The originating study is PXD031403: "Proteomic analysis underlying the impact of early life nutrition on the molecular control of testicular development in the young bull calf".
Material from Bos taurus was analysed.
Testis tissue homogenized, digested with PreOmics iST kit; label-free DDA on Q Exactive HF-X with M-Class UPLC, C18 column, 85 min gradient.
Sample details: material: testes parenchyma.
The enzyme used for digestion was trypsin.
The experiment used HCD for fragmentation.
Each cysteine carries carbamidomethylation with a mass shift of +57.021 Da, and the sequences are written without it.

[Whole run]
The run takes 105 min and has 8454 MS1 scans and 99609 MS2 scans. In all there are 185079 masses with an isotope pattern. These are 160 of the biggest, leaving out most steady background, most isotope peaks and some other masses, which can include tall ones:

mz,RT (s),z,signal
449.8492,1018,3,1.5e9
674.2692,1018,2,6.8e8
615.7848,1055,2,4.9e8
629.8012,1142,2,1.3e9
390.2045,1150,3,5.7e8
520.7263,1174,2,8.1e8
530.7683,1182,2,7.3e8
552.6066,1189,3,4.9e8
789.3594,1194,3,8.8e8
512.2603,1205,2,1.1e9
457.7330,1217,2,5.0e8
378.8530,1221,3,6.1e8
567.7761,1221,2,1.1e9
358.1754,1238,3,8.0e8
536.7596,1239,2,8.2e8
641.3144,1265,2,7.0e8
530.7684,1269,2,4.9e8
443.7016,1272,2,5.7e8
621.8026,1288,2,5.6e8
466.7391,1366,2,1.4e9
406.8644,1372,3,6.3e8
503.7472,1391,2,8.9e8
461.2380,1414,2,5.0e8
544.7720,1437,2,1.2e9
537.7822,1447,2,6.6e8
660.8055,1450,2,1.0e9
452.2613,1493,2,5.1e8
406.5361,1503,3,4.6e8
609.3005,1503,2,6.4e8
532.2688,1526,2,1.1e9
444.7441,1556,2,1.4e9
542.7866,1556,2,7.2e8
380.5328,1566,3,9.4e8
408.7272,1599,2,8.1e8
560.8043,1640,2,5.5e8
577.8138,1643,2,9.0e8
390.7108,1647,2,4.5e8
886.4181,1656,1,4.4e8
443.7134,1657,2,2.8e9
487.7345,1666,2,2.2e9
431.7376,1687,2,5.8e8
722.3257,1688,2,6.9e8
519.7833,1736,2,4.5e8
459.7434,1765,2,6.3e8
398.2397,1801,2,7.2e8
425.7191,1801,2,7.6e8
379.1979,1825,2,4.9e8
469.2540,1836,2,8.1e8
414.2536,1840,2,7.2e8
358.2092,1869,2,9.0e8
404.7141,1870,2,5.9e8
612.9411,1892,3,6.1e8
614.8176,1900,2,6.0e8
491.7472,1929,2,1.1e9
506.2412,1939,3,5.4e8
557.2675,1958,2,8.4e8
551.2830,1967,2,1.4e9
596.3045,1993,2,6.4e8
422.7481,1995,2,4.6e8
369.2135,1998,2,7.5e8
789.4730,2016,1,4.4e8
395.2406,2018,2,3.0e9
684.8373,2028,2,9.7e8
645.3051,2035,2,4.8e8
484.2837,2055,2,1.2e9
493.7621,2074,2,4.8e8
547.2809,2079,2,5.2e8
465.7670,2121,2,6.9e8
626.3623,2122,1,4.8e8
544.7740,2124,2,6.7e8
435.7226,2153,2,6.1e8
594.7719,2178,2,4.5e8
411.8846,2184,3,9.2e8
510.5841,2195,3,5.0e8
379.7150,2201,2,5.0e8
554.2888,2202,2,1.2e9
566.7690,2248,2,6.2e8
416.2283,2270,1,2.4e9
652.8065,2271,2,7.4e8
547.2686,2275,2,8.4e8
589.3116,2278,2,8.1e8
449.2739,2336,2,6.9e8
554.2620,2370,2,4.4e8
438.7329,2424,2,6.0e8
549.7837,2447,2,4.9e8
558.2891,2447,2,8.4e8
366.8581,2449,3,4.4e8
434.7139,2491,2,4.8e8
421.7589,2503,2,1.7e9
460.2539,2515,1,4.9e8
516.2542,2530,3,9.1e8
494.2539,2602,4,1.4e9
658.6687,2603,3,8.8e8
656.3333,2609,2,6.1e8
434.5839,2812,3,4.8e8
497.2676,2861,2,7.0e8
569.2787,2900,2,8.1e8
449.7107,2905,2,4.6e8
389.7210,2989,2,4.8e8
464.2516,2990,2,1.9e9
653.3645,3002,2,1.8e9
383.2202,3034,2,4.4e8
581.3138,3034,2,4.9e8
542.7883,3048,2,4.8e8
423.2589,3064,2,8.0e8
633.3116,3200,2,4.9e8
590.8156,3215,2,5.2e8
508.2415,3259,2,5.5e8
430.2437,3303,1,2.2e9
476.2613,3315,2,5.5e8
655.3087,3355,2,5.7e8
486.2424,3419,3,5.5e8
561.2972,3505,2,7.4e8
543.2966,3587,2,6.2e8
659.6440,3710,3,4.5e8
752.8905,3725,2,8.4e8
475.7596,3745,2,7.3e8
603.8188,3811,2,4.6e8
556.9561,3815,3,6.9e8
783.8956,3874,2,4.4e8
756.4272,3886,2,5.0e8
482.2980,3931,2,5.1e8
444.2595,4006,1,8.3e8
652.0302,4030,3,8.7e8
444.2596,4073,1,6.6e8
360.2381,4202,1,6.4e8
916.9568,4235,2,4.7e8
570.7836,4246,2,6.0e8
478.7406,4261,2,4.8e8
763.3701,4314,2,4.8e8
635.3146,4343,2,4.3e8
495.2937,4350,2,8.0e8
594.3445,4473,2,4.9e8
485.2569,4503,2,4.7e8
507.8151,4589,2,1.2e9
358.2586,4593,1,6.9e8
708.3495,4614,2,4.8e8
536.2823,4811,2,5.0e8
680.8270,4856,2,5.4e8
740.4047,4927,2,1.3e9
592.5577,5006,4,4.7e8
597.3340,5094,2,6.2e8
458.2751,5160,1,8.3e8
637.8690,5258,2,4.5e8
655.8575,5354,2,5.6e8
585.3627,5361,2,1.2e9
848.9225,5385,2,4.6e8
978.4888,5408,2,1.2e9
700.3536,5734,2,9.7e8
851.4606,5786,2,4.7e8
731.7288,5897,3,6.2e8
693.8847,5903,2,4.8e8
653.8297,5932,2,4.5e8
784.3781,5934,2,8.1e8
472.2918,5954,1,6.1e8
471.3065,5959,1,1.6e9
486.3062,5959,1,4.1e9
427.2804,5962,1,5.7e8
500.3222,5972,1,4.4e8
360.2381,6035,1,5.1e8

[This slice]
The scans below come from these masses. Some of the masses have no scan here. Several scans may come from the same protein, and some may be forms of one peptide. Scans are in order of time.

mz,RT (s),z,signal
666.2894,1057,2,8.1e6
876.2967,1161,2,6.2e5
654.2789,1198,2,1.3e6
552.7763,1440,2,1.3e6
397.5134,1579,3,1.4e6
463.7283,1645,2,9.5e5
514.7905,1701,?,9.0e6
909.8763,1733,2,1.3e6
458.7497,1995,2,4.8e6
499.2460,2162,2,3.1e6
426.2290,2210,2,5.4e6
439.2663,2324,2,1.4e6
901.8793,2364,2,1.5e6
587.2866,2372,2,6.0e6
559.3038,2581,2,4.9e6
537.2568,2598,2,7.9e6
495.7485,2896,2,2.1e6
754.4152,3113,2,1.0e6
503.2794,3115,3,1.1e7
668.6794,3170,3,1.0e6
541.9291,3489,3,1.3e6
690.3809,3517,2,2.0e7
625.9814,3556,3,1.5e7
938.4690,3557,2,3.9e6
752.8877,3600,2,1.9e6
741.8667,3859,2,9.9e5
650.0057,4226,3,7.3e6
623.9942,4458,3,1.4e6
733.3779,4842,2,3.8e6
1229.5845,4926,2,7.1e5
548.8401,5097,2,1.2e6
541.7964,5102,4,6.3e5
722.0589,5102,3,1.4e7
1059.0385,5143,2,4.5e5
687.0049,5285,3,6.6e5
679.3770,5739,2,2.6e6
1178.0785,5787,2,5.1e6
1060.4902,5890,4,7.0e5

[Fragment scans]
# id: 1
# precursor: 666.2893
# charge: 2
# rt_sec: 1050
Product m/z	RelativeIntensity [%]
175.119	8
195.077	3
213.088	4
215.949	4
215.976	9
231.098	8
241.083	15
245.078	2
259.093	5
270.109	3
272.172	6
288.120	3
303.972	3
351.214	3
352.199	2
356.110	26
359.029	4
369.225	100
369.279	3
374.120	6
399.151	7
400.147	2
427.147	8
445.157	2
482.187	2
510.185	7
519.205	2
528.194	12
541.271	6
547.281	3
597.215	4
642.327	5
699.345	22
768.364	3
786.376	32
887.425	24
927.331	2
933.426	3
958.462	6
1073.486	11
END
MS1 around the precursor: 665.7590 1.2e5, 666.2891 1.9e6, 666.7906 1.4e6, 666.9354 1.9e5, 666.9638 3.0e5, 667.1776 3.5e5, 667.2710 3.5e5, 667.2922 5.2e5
Peptide call: EEDATSGTGDPPR
Estimated probability: 99%
Other candidates: none
Explained peaks:
ion	m/z
y1	175.119
internal-DP	213.088
a2	231.098
b2-H2O	241.083
internal-ED	245.078
b2	259.093
internal-GDP	270.109
y2	272.172
internal-DAT	288.120
y3-H2O	351.214
y3-NH3	352.199
b3-H2O	356.110
y3	369.225
b3	374.120
b4-H2O	427.147
b4	445.157
b5-H2O	528.194
y5	541.271
y6	642.327
y7	699.345
y8-H2O	768.364
y8	786.376
y9	887.425
y10	958.462
y11	1073.486

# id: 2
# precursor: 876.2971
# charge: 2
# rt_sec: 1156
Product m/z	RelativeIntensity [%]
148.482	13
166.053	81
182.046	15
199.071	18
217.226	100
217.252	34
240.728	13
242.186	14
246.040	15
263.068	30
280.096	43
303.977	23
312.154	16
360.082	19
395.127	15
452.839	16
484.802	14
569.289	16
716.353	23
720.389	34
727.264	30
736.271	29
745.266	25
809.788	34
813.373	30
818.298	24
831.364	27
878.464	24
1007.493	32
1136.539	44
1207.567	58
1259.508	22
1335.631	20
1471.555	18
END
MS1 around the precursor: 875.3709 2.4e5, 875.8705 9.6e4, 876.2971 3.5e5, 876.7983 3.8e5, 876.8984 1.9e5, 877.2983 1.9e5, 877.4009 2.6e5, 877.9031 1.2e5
Peptide call: not identified

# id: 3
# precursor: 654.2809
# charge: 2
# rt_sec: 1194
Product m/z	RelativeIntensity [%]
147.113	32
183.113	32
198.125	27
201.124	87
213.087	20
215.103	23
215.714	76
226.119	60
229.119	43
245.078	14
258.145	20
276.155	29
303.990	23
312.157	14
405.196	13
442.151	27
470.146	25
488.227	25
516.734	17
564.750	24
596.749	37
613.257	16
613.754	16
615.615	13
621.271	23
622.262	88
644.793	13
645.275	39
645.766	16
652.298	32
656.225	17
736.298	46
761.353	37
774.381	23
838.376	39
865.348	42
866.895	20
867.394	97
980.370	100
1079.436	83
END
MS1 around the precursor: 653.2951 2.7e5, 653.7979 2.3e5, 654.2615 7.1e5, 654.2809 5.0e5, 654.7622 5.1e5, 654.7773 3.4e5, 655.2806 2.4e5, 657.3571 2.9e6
Peptide call: EVVDEDTDEEK
Estimated probability: 99%
Other candidates: none
Explained peaks:
ion	m/z
y1	147.113
a2	201.124
internal-VD	215.103
b2	229.119
internal-DE	245.078
y2-H2O	258.145
y2	276.155
y3	405.196
y5	621.271
parent-H2O++	645.275
parent-NH3++	645.766
y6	736.298
y7	865.348
y8	980.370
y9	1079.436

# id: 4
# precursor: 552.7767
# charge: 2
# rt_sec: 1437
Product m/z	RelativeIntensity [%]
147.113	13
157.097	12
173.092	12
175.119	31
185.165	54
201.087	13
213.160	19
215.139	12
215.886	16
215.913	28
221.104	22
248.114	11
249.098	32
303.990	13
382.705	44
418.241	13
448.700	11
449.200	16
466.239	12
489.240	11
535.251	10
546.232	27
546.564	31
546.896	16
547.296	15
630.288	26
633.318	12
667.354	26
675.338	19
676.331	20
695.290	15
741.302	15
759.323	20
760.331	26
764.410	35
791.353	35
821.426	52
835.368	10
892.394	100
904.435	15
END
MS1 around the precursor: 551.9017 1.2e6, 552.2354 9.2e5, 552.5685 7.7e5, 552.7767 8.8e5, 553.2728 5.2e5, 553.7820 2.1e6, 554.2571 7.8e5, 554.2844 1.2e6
Peptide call: LVGCSVQGER
Estimated probability: 99%
Other candidates: none
Explained peaks:
ion	m/z
y1	175.119
a2	185.165
b2	213.160
y4	489.240
y6	675.338
y7	835.368
y8	892.394

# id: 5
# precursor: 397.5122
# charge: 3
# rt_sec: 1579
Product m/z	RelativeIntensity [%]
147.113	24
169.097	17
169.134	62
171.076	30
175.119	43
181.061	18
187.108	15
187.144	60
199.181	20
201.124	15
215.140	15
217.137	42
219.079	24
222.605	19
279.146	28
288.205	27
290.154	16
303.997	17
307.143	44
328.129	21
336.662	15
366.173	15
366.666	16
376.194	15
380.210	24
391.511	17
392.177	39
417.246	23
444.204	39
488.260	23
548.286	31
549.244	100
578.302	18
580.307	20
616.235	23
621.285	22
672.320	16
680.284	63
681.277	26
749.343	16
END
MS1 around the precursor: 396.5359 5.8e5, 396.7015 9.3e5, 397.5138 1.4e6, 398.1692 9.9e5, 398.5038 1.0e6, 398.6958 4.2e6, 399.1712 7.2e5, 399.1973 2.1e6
Peptide call: QNFEDLHCK
Estimated probability: 99%
Other candidates: none
Explained peaks:
ion	m/z
y1	147.113
y3++	222.605
y4++	279.146
y2	307.143
y5++	336.662
parent-H2O+++	391.511
y6-H2O++	392.177
y3	444.204
b5-H2O	616.235
y5	672.320

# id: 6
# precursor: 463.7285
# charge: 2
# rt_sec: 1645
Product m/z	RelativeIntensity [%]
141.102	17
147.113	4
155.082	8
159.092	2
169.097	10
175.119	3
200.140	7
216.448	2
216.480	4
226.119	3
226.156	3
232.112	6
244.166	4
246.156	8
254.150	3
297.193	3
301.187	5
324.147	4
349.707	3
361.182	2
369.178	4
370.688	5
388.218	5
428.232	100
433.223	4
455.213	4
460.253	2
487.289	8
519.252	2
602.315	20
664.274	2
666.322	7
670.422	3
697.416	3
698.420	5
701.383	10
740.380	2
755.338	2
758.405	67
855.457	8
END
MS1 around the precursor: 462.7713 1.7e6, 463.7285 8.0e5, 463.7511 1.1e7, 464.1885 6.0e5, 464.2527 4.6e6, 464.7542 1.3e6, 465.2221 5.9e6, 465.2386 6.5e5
Peptide call: WHELDAR
Estimated probability: 90%
Other candidates: none
Explained peaks:
ion	m/z
imm W	159.092
y1	175.119
y2	246.156
b2	324.147
y3	361.182
y6++	370.688
parent-NH3++	455.213
Further peaks fit a co-eluting peptide: APGVDVSGPK/2 at m/z 463.75, with y1 147.113, b2 169.097, b3 226.119, y2 244.166, y3 301.187, y4 388.218, y5 487.289, y6 602.315, y7 701.383, y8 758.405, y9 855.457

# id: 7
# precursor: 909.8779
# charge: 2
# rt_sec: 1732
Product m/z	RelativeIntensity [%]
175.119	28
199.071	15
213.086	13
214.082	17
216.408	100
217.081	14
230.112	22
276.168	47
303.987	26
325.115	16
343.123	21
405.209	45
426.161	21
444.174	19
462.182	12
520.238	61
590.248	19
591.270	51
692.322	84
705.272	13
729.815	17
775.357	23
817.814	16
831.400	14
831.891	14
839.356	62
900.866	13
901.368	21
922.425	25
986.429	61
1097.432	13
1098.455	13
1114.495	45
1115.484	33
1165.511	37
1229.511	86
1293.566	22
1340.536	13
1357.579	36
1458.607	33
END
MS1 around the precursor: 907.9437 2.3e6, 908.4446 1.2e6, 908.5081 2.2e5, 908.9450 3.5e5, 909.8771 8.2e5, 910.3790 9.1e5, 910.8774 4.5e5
Peptide call: GSSETQDQFM[+15.9949]TADETR
Estimated probability: 99%
Other candidates: none
Explained peaks:
ion	m/z
y1	175.119
internal-SE-H2O	199.071
b3-H2O	214.082
internal-SE	217.081
internal-TQ	230.112
y2	276.168
b4-H2O	343.123
y3	405.209
b5-H2O	444.174
b5	462.182
y4	520.238
b6	590.248
y5	591.270
y6	692.322
b7	705.272
y12++	729.815
y7-CH4SO	775.357
y7	839.356
parent-H2O++	900.866
parent-NH3++	901.368
y8-CH4SO	922.425
y8	986.429
y9	1114.495
y10-CH4SO	1165.511
y10	1229.511
y11-CH4SO	1293.566
y11-NH3	1340.536
y11	1357.579
y12	1458.607

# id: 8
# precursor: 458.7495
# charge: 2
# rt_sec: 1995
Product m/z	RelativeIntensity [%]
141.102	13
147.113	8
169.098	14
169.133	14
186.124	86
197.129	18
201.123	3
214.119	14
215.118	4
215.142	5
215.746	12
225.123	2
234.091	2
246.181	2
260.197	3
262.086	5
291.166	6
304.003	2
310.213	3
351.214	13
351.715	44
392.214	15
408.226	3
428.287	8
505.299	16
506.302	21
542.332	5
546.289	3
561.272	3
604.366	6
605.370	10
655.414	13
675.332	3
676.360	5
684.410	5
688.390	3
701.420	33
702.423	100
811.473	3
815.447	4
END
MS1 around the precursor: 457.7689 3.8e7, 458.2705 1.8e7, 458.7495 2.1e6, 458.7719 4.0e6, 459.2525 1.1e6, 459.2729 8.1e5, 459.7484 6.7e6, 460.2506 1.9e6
Peptide call: TCLNPALK
Estimated probability: 90%
Other candidates: none
Explained peaks:
ion	m/z
y1	147.113
a2	234.091
y2	260.197
b2	262.086
y7++	408.226
y4	428.287
y5	542.332
y6	655.414
y7	815.447

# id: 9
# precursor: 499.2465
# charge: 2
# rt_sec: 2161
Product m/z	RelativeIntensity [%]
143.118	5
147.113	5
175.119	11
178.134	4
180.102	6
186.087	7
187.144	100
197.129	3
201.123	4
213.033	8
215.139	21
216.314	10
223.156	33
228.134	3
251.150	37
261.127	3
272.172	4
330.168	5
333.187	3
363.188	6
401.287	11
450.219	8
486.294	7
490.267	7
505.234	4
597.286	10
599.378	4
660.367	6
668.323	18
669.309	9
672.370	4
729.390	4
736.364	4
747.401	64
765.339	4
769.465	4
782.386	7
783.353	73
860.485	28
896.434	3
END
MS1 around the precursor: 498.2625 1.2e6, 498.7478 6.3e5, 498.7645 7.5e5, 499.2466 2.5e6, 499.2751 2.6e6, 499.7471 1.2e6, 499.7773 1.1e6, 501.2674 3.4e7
Peptide call: TLDAFSSEK
Estimated probability: 99%
Other candidates: none
Explained peaks:
ion	m/z
y1	147.113
a2	187.144
b2-H2O	197.129
b2	215.139
b3	330.168
y3	363.188
y4	450.219
y5	597.286
y6	668.323
y7-H2O	765.339
y7	783.353
y8	896.434
Further peaks fit a co-eluting peptide: HLSSGDLLR/2 at m/z 499.27, with y1 175.119, b2 251.150, y3 401.287, y6 660.367, y7 747.401, y8 860.485

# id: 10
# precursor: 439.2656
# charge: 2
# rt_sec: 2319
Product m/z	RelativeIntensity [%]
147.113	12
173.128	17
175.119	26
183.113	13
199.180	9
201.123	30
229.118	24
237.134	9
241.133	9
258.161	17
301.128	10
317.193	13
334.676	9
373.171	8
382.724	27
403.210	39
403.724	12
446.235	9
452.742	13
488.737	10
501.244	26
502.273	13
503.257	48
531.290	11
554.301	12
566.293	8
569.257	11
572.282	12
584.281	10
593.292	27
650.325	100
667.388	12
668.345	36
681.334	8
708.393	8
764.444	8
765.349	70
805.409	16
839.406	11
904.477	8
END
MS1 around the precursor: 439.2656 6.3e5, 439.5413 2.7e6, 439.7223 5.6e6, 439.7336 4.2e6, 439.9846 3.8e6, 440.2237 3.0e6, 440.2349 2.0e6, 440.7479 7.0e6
Peptide call: LPLEHLR
Estimated probability: 90%
Other candidates: none
Explained peaks:
ion	m/z
y1	175.119
y6++	382.724
y4	554.301
y5	667.388
y6	764.444
Further peaks fit a co-eluting peptide: VPDQEALVVHHENIR/4 at m/z 439.73, with y4 531.290, b5 569.257, y5 668.345, y6 805.409, y7 904.477

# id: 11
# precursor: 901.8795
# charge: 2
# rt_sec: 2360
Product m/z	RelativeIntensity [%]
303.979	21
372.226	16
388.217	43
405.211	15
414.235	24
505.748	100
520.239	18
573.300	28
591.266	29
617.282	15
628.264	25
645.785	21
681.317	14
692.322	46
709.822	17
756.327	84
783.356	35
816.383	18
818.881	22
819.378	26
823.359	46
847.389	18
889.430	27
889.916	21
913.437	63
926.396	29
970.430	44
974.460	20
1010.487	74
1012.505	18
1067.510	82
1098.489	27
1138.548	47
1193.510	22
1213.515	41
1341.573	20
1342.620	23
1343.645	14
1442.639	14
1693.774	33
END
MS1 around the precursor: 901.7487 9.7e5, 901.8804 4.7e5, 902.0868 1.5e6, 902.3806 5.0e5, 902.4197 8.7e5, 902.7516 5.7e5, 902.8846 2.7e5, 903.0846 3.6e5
Relative to scan 7, the neutral mass is about 16.00 Da lighter. Recurring here: that scan's y3, y4, y5 and y6. Shifted by that mass: that scan's y7 to 823.359, y8 to 970.430, y9 to 1098.489, y10 to 1213.515, y11 to 1341.573.
Peptide call: GSSETQDQFMTADETR
Estimated probability: 99%
Other candidates: none
Explained peaks:
ion	m/z
y3	405.211
y4	520.239
y5	591.266
y6	692.322
y7	823.359
y8	970.430
y9	1098.489
y10	1213.515
y11	1341.573

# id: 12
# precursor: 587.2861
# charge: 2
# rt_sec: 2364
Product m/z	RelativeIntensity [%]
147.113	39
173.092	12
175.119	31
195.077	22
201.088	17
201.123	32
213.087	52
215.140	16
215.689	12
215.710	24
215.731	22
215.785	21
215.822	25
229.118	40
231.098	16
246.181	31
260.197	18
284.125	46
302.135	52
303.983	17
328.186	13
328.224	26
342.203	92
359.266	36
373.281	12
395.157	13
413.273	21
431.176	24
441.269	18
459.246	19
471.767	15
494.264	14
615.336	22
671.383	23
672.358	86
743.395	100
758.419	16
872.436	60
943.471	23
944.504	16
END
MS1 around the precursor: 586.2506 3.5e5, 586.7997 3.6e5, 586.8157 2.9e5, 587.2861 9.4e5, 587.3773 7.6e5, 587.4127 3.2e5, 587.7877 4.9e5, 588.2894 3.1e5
Peptide call: [+42.0106]-STAEAGGVFHR
Estimated probability: 99%
Other candidates: none
Explained peaks:
ion	m/z
internal-TA	173.092
y1	175.119
internal-AE	201.088
b2-H2O	213.087
b2	231.098
b3-H2O	284.125
b3	302.135
b4	431.176
y3	459.246
y5	615.336
y6	672.358
y7	743.395
y8	872.436
y9	943.471

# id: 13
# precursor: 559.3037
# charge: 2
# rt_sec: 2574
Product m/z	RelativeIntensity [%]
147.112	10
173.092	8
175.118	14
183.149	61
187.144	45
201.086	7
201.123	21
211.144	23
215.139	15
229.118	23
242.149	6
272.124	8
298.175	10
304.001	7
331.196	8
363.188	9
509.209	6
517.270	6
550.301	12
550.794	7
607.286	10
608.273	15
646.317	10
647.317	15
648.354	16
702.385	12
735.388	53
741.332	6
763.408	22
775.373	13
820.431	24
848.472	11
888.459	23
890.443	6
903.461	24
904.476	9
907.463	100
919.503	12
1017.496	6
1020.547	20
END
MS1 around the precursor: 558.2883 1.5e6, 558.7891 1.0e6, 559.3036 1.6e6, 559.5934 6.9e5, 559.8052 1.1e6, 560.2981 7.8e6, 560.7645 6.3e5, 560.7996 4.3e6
Peptide call: PLSGPGYTGIR
Estimated probability: 99%
Other candidates: none
Explained peaks:
ion	m/z
y1	175.118
a2	183.149
internal-LS	201.123
b2	211.144
b3	298.175
parent-H2O++	550.301
parent-NH3++	550.794
y7	763.408
y8	820.431
y9-NH3	890.443
y9	907.463
y10	1020.547

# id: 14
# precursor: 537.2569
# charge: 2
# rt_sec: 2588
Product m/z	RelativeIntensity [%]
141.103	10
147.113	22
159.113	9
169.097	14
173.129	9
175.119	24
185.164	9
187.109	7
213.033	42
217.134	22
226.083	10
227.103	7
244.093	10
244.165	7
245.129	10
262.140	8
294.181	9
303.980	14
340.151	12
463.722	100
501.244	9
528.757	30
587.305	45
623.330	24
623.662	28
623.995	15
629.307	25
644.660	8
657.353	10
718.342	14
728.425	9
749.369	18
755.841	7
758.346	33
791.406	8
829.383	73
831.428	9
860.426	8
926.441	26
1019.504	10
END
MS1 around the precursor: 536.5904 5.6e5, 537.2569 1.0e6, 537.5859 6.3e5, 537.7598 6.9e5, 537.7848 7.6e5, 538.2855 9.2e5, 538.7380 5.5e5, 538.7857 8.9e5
Peptide call: FPAEQYYR
Estimated probability: 99%
Other candidates: none
Explained peaks:
ion	m/z
internal-PA-CO	141.103
internal-PA	169.097
y1	175.119
a2	217.134
b2	245.129
y7++	463.722
y3	501.244
y4	629.307
y5	758.346
y6	829.383
y7	926.441

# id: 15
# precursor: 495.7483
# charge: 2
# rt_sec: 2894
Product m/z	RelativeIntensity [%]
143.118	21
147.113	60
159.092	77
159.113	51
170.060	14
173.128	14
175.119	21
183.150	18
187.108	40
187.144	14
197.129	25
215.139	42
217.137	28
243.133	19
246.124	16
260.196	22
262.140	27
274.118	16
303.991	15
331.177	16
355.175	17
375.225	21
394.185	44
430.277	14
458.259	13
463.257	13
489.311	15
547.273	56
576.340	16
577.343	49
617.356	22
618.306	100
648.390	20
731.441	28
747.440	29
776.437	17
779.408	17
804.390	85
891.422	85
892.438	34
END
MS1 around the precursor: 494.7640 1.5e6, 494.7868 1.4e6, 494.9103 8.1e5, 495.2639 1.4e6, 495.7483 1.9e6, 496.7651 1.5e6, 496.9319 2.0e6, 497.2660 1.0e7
Peptide call: VSWAGDLDK
Estimated probability: 99%
Other candidates: none
Explained peaks:
ion	m/z
y1	147.113
imm W	159.092
a2	159.113
b2	187.108
internal-SW-CO	246.124
y2	262.140
internal-SW	274.118
b3-H2O	355.175
y3	375.225
y7-NH3++	394.185
y5	547.273
y6	618.306
y7	804.390
y8	891.422

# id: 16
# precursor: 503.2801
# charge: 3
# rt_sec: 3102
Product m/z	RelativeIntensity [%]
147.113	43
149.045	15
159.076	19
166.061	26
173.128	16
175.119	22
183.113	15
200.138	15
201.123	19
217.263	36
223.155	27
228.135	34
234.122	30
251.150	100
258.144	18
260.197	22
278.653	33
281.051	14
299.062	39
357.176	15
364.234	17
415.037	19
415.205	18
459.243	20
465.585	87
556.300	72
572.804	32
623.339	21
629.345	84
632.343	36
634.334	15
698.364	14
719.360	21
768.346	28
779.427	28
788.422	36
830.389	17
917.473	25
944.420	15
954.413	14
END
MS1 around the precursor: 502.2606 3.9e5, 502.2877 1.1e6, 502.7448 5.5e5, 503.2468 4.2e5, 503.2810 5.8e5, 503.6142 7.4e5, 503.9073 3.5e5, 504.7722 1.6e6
Peptide call: LHINIENLREEK
Estimated probability: 90%
Other candidates: none
Explained peaks:
ion	m/z
y1	147.113
a2	223.155
b2	251.150
y2-H2O	258.144
internal-NIE	357.176
b3	364.234
y7++	459.243
y11+++	465.585
y9++	572.804
y10++	629.345
y6	788.422
y7	917.473

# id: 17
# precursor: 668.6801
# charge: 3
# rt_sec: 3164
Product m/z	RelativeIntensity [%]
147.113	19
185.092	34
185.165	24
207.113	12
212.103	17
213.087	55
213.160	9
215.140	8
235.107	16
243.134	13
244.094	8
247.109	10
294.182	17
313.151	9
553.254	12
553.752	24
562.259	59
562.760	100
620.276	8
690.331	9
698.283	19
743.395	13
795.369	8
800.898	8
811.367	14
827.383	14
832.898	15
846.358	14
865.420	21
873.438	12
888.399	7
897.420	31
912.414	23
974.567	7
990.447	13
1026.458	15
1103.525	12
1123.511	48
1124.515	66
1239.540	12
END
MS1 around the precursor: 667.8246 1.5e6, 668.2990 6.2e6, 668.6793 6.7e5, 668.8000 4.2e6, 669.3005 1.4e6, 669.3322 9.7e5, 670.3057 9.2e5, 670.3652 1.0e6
Peptide call: AASERDTDIASLQEELKK
Estimated probability: 60%
Other candidates: none
Explained peaks:
ion	m/z
y1	147.113
b3-H2O	212.103
b8	846.358
b16++	865.420
y8	974.567

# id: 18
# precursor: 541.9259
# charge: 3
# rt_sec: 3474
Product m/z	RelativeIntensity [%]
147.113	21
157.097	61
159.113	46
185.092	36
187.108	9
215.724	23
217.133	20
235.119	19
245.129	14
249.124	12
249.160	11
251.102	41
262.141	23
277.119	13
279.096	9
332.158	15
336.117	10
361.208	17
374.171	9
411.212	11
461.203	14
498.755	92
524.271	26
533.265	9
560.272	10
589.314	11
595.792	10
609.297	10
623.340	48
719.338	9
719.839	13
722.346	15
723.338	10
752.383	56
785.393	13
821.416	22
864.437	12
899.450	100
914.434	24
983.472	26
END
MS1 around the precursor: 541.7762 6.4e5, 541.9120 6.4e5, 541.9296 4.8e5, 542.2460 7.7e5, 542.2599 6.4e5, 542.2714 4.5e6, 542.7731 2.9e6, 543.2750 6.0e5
Peptide call: SVGYPHPEWTWHK
Estimated probability: 90%
Other candidates: none
Explained peaks:
ion	m/z
y1	147.113
a2	159.113
b2	187.108
y9++	609.297
y11++	719.338
y11++ M+1	719.839
y7	983.472
Further peaks fit a co-eluting peptide: SPFEVYVDK/2 at m/z 542.27, with b2 185.092, y2 262.141, b3 332.158, y3 361.208, b4 461.203, y4 524.271, b5 560.272, y5 623.340, b6 723.338, y6 752.383, y7 899.450

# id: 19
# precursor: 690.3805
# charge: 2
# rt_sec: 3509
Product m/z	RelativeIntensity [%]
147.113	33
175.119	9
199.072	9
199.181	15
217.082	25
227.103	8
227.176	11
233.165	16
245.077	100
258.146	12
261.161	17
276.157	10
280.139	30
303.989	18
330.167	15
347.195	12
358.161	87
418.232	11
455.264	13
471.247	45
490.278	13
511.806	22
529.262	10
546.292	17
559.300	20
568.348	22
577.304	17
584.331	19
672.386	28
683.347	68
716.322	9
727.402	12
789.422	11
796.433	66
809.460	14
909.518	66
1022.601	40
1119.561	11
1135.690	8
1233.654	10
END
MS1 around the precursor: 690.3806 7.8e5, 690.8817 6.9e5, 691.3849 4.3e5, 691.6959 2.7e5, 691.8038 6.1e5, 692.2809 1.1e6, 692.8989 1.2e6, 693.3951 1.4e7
Peptide call: DEILLLHQAAEK
Estimated probability: 99%
Other candidates: none
Explained peaks:
ion	m/z
y1	147.113
internal-IL-CO	199.181
a2	217.082
internal-IL	227.176
b2	245.077
y2-H2O	258.146
y2	276.157
a3	330.167
y3	347.195
b3	358.161
y4	418.232
y8++	455.264
b4	471.247
y9++	511.806
y5-NH3	529.262
y5	546.292
y10++	568.348
b5	584.331
y6	683.347
y7	796.433
y8	909.518
y9	1022.601
y10	1135.690
b11	1233.654

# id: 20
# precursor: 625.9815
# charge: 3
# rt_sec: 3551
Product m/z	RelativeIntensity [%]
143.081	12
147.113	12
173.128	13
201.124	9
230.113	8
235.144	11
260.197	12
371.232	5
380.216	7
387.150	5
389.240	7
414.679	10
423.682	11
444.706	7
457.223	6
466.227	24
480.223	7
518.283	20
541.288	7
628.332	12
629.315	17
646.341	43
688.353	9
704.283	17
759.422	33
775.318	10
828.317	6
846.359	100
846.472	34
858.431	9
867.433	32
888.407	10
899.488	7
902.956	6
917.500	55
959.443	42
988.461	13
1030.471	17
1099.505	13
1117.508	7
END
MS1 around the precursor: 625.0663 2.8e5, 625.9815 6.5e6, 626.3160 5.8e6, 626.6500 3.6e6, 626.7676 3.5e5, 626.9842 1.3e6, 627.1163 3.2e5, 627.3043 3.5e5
Peptide call: AASERDTDIASLQEELK
Estimated probability: 99%
Other candidates: none
Explained peaks:
ion	m/z
b2	143.081
y1	147.113
internal-SL-CO	173.128
internal-SL	201.124
b3	230.113
y2	260.197
y3-H2O	371.232
y6++	380.216
internal-QEE	387.150
y3	389.240
b8-H2O++	414.679
b8++	423.682
b9++	480.223
y4	518.283
y5-H2O	628.332
y5-NH3	629.315
y5	646.341
y6	759.422
b8	846.359
y15-H2O++	858.431
y15++	867.433
y8-H2O	899.488
y16++	902.956
y8	917.500
b9	959.443
b10	1030.471
b11-H2O	1099.505
b11	1117.508

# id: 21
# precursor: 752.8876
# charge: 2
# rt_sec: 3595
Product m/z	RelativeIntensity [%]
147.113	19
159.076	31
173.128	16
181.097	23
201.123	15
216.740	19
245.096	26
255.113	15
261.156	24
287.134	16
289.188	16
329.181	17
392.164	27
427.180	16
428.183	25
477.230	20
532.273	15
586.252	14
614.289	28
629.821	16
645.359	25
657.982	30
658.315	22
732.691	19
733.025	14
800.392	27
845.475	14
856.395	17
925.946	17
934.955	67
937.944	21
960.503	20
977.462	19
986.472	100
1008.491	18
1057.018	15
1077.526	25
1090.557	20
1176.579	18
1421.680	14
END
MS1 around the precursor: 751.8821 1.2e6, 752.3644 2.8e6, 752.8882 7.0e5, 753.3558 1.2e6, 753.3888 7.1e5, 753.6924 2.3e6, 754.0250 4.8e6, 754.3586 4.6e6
Peptide call: TVQVSAMEDGNIIK
Estimated probability: 90%
Other candidates: none
Explained peaks:
ion	m/z
y1	147.113
a2	173.128
b2	201.123
b3	329.181
y10	1077.526
y11	1176.579

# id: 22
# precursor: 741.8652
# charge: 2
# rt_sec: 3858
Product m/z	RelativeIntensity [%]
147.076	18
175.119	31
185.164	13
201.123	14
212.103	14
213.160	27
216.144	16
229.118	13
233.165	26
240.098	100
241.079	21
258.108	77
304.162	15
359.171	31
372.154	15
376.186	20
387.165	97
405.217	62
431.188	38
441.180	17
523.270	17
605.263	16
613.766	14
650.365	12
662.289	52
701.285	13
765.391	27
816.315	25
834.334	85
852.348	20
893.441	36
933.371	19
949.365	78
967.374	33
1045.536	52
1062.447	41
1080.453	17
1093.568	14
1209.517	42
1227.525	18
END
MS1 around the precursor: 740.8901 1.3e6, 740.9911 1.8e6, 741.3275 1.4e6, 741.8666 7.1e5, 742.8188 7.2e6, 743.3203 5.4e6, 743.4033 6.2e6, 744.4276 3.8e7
Peptide call: EIM[+15.9949]SLQN[+0.9840]SFQLR
Estimated probability: 80%
Other candidates: none
Explained peaks:
ion	m/z
y1	175.119
b3-H2O	372.154
y5	650.365
y6	765.391
y7	893.441
y9	1093.568

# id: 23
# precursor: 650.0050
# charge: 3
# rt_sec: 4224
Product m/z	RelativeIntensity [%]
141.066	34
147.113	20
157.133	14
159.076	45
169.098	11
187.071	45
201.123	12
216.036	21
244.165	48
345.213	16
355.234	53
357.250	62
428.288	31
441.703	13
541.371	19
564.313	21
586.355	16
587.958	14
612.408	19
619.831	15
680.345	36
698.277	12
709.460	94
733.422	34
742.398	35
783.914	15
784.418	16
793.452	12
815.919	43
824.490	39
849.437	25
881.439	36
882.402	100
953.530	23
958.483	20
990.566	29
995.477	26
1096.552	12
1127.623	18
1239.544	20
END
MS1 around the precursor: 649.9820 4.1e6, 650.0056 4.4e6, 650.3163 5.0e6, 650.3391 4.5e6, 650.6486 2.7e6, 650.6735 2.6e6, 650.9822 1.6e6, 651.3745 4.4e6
Peptide call: ALSHDGVSDLEDPALAPLK
Estimated probability: 99%
Other candidates: none
Explained peaks:
ion	m/z
y1	147.113
a2	157.133
internal-PA	169.098
internal-LS	201.123
a3	244.165
y7++	355.234
y3	357.250
y4	428.288
b9++	441.703
y5	541.371
y6	612.408
y7	709.460
y8	824.490
b9	882.402
y9	953.530
b10	995.477
b12	1239.544

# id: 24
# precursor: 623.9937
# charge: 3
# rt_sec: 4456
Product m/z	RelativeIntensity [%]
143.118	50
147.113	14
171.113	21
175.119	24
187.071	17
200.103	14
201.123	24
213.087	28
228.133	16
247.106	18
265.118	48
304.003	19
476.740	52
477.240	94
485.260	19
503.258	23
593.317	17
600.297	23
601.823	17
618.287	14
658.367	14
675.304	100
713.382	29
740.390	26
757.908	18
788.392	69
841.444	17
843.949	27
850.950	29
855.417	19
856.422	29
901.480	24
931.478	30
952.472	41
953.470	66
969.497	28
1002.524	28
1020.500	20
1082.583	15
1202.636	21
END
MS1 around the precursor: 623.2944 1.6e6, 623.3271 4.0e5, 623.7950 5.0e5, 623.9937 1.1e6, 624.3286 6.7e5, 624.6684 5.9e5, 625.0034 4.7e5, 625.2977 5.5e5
Peptide call: KQEVDLQQLIGDAQER
Estimated probability: 99%
Other candidates: none
Explained peaks:
ion	m/z
y1	175.119
b8-NH3++	476.740
b8++	485.260
y4	503.258
b5	600.297
y5	618.287
y6	675.304
b6	713.382
y7	788.392
b7	841.444
y8	901.480
b8-NH3	952.472
b8	969.497
b9	1082.583

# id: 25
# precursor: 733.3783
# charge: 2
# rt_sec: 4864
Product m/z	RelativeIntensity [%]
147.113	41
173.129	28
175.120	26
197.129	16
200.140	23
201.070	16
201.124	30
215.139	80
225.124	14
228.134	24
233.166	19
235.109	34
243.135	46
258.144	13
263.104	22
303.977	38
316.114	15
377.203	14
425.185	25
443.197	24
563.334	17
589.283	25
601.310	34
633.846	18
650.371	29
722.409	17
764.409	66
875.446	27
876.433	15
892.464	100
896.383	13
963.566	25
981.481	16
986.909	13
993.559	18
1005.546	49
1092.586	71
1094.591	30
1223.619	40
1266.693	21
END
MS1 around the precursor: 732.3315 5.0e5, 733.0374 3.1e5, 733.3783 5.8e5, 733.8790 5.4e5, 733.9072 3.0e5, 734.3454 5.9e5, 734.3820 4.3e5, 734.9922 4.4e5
Peptide call: EIMSLQNSFQLR
Estimated probability: 99%
Other candidates: none
Explained peaks:
ion	m/z
internal-SL-CO	173.129
y1	175.120
internal-SL	201.124
a2	215.139
b2-H2O	225.124
internal-SF	235.109
b2	243.135
b4-H2O	443.197
y4	563.334
y5	650.371
y6	764.409
y7-NH3	875.446
y7	892.464
y8	1005.546
y9	1092.586
y10	1223.619

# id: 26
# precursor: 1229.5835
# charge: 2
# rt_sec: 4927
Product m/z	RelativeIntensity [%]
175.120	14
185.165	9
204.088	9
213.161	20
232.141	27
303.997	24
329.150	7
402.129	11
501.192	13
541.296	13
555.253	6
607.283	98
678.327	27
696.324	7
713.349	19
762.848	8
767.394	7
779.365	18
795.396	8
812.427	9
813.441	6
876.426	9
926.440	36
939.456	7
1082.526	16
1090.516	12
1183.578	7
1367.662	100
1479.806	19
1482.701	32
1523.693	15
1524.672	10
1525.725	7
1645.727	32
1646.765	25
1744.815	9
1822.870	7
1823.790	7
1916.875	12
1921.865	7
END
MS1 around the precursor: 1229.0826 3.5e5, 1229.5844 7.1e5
Peptide call: VLVNDGDVYDPSTGVFTAPYDGR isolated at M+1
Estimated probability: 99%
Other candidates: none
Explained peaks:
ion	m/z
y1	175.120
a2	185.165
b2	213.161
y2	232.141
internal-VND	329.150
internal-NDGD	402.129
b5	541.296
y5	607.283
y6	678.327
b7-NH3	696.324
b7	713.349
y7	779.365
b8-NH3	795.396
b8	812.427
y8	926.440
y10	1082.526
b10	1090.516
y11	1183.578
y13	1367.662
y14	1482.701
y15	1645.727
y16	1744.815
y18	1916.875

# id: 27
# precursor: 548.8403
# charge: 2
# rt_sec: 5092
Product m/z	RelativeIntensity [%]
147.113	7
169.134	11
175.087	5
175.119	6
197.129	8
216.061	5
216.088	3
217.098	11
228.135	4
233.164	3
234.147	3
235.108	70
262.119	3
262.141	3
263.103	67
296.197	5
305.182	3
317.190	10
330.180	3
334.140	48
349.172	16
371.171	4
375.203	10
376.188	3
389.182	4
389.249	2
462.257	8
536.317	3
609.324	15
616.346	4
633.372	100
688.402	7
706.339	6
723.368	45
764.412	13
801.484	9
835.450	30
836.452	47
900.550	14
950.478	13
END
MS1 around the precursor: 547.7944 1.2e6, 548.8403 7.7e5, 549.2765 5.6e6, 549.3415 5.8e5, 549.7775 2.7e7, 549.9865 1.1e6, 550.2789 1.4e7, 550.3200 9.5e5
Peptide call: no peptide assigned
Seems to contain ions of: DFINFISDK/2 at m/z 549.78, with y1 147.113, y2 262.141, b2 263.103, y3 349.172, b3 376.188, y4 462.257, y5 609.324, y6 723.368, y7 836.452

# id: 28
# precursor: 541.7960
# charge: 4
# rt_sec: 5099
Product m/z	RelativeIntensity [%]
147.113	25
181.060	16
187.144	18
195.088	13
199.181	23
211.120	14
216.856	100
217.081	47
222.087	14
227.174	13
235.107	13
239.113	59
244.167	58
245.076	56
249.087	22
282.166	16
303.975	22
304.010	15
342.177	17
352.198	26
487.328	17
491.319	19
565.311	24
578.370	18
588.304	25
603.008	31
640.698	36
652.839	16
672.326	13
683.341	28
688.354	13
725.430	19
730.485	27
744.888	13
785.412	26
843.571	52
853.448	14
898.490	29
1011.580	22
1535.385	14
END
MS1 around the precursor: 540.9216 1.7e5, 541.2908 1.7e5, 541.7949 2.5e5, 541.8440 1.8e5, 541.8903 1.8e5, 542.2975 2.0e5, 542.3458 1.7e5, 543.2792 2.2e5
Against scan 19, the neutral mass is about 784.41 Da heavier. The peaks in common include scan 19's b2, y1 and y6.
Peptide call: DELLSARDEILLLHQAAEK
Estimated probability: 90%
Other candidates: none
Explained peaks:
ion	m/z
y1	147.113
a2	217.081
b2	245.076
y6++	342.177
y15+++	565.311
y16+++	603.008
y17+++	640.698
y6	683.341
b7	785.412
Further peaks fit a co-eluting peptide: THILLFLPK/2 at m/z 541.34, with b2 239.113, y2 244.167, b3 352.198, b6 725.430, y6 730.485, y7 843.571

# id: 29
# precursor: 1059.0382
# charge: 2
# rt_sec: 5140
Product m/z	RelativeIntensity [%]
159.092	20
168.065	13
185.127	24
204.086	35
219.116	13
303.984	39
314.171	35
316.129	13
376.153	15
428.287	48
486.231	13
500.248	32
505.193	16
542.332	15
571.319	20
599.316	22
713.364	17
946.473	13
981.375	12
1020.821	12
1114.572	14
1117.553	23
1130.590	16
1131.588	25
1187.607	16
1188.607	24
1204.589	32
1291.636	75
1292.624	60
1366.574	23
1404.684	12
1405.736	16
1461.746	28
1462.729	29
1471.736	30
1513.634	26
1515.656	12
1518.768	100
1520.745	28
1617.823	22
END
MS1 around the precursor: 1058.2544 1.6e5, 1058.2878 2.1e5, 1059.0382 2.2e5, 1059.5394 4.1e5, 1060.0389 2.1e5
Peptide call: ALEWVGGISSGGSTCLNPALK
Estimated probability: 99%
Other candidates: none
Explained peaks:
ion	m/z
imm W	159.092
b2	185.127
b3	314.171
internal-EW	316.129
y4	428.287
b4	500.248
y5	542.332
b5	599.316
b7	713.364
b12	1114.572
y11	1117.553
y12	1204.589
y13	1291.636
y15	1461.746
y16	1518.768
y17	1617.823

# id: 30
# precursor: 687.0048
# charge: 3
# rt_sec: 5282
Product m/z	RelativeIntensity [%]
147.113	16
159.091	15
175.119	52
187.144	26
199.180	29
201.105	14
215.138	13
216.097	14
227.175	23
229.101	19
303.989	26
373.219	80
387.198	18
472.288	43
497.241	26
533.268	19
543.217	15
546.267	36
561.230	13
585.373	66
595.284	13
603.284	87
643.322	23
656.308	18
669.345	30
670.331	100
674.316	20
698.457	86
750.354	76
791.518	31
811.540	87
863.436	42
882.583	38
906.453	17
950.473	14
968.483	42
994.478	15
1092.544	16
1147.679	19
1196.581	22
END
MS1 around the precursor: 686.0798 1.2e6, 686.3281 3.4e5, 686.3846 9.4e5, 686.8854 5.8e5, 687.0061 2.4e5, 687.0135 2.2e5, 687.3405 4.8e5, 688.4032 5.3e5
Peptide call: GLGEHTPLYPMLFGGGQER
Estimated probability: 90%
Other candidates: none
Explained peaks:
ion	m/z
y1	175.119
b10++	533.268
y5	546.267
b6	595.284
y6	603.284
y7	750.354
y8	863.436
b9-H2O	950.473
b9	968.483
y9	994.478
b11	1196.581

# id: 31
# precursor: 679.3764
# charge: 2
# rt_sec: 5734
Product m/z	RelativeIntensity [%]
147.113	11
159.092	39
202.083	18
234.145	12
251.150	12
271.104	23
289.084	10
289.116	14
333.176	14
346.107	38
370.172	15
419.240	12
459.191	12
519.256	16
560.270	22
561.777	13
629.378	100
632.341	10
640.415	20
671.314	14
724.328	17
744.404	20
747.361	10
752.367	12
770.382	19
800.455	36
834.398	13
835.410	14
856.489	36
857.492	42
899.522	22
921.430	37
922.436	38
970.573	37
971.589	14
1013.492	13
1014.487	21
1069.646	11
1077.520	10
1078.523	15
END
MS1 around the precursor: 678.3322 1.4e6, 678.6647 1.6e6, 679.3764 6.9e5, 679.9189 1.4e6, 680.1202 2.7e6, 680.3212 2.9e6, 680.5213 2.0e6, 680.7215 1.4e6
Peptide call: SNSVLLDPLPFR
Estimated probability: 99%
Other candidates: none
Explained peaks:
ion	m/z
b2	202.083
b3-H2O	271.104
b3	289.116
b4-H2O	370.172
y3	419.240
y5	629.378
y6	744.404
y7	857.492
y8	970.573
y9	1069.646

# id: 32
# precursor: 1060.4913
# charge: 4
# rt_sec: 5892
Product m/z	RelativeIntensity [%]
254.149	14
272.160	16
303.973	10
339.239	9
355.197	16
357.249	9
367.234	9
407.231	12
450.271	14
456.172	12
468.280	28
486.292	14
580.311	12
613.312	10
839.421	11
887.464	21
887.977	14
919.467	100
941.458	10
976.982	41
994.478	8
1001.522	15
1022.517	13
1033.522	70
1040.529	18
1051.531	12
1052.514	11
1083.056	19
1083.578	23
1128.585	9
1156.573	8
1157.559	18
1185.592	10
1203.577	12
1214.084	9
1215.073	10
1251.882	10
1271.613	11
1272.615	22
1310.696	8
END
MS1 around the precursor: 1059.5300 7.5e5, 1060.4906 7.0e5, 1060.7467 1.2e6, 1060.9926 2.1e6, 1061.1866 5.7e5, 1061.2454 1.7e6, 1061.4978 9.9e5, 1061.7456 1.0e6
Peptide call: LGTITPDGADVYSYDEDDM[+15.9949]VLDPNLAEHLSHFGIDM[+15.9949]LK
Estimated probability: 90%
Other candidates: none
Explained peaks:
ion	m/z
b3-H2O	254.149
b3	272.160
b4-H2O	367.234
y3	407.231
internal-PDGAD	456.172
b5-H2O	468.280
b5	486.292
y16+++	613.312
y7	839.421
y16-CH4SO++	887.464
y16++	919.467
b10	941.458
y17++	976.982
y18-CH4SO++	1001.522
b11-H2O	1022.517
y18++	1033.522
b11	1040.529
y19++	1083.056
y20++	1156.573
b12-H2O	1185.592
b12	1203.577
y21++	1214.084
y33+++	1251.882
y22++	1271.613
b13-H2O	1272.615

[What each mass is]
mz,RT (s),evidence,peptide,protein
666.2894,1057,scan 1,EEDATSGTGDPPR,USP5
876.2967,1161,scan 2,not assigned,-
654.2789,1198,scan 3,EVVDEDTDEEK,RABGAP1
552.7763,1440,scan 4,LVGCSVQGER,GSDME
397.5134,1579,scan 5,QNFEDLHCK,RABGAP1
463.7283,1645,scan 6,WHELDAR,EMILIN2
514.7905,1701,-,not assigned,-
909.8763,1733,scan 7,GSSETQDQFM[+15.9949]TADETR,CD44
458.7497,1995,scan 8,TCLNPALK,Ig-like domain-containing protein (G3MXG6)
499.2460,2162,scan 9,TLDAFSSEK,CPPED1
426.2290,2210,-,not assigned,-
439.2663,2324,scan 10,LPLEHLR,SCLY
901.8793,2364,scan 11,GSSETQDQFMTADETR,CD44
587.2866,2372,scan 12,[+42.0106]-STAEAGGVFHR,CPPED1
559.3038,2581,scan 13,PLSGPGYTGIR,USP5
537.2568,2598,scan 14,FPAEQYYR,TSN
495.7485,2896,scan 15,VSWAGDLDK,MPZL1
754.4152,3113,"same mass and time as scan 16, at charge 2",LHINIENLREEK,SLMAP
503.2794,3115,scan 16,LHINIENLREEK,SLMAP
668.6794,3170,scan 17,AASERDTDIASLQEELKK (uncertain),"SLMAP, if the peptide is right"
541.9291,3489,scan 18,SVGYPHPEWTWHK,NPTN
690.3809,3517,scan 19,DEILLLHQAAEK,SLMAP
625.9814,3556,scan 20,AASERDTDIASLQEELK,SLMAP
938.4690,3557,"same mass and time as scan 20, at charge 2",AASERDTDIASLQEELK,SLMAP
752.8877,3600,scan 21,TVQVSAMEDGNIIK,GSDME
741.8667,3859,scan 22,EIM[+15.9949]SLQN[+0.9840]SFQLR (uncertain),"SLMAP, if the peptide is right"
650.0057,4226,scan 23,ALSHDGVSDLEDPALAPLK,GSDME
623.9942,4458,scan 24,KQEVDLQQLIGDAQER,GSDME
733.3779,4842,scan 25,EIMSLQNSFQLR,SLMAP
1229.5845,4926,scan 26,VLVNDGDVYDPSTGVFTAPYDGR isolated at M+1,EMILIN2
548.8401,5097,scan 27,not assigned,-
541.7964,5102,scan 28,DELLSARDEILLLHQAAEK,SLMAP
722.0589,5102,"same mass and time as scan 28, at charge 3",DELLSARDEILLLHQAAEK,SLMAP
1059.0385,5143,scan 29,ALEWVGGISSGGSTCLNPALK,Ig-like domain-containing protein (G3MXG6)
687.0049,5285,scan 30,GLGEHTPLYPMLFGGGQER,SCLY
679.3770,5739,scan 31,SNSVLLDPLPFR,GSDME
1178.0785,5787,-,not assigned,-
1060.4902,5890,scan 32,LGTITPDGADVYSYDEDDM[+15.9949]VLDPNLAEHLSHFGIDM[+15.9949]LK,USP5

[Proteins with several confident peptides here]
- Scans 1, 13 and 32: 3 peptides of Ubiquitin carboxyl-terminal hydrolase (USP5, F1N3P2). These scans cover residues 81-93, 248-285 and 319-329 of its 858 residues.
- Scans 3 and 5: 2 peptides of Rab GTPase-activating protein 1 (RABGAP1, F1N746). These scans cover residues 686-694 and 990-1000 of its 1069 residues.
- Scans 4, 21, 23, 24 and 31: 5 peptides of Gasdermin E (GSDME, E1BFC3). These scans cover residues 120-135, 190-203, 250-261, 362-371 and 423-441 of its 496 residues.
- Scans 6 and 26: 2 peptides of EMILIN-2 (EMILIN2, A0A3Q1LL18). These scans cover residues 456-462 and 953-975 of its 1077 residues.
- Scans 8 and 29: 2 peptides of Ig-like domain-containing protein (G3MXG6). These scans cover residues 44-64 of its 103 residues.
- Scans 9 and 12: 2 peptides of Serine/threonine-protein phosphatase CPPED1 (CPPED1, Q58DC0). These scans cover residues 2-12 and 17-25 of its 313 residues.
- Scans 10 and 30: 2 peptides of Selenocysteine lyase (SCLY, A2VDS1). These scans cover residues 143-149 and 265-283 of its 437 residues.
- Scans 16, 19, 20, 25 and 28: 5 peptides of Sarcolemmal membrane-associated protein (SLMAP, E1BMC6). These scans cover residues 572-583, 592-627 and 646-657 of its 842 residues. Scans 17 and 22 may belong here too.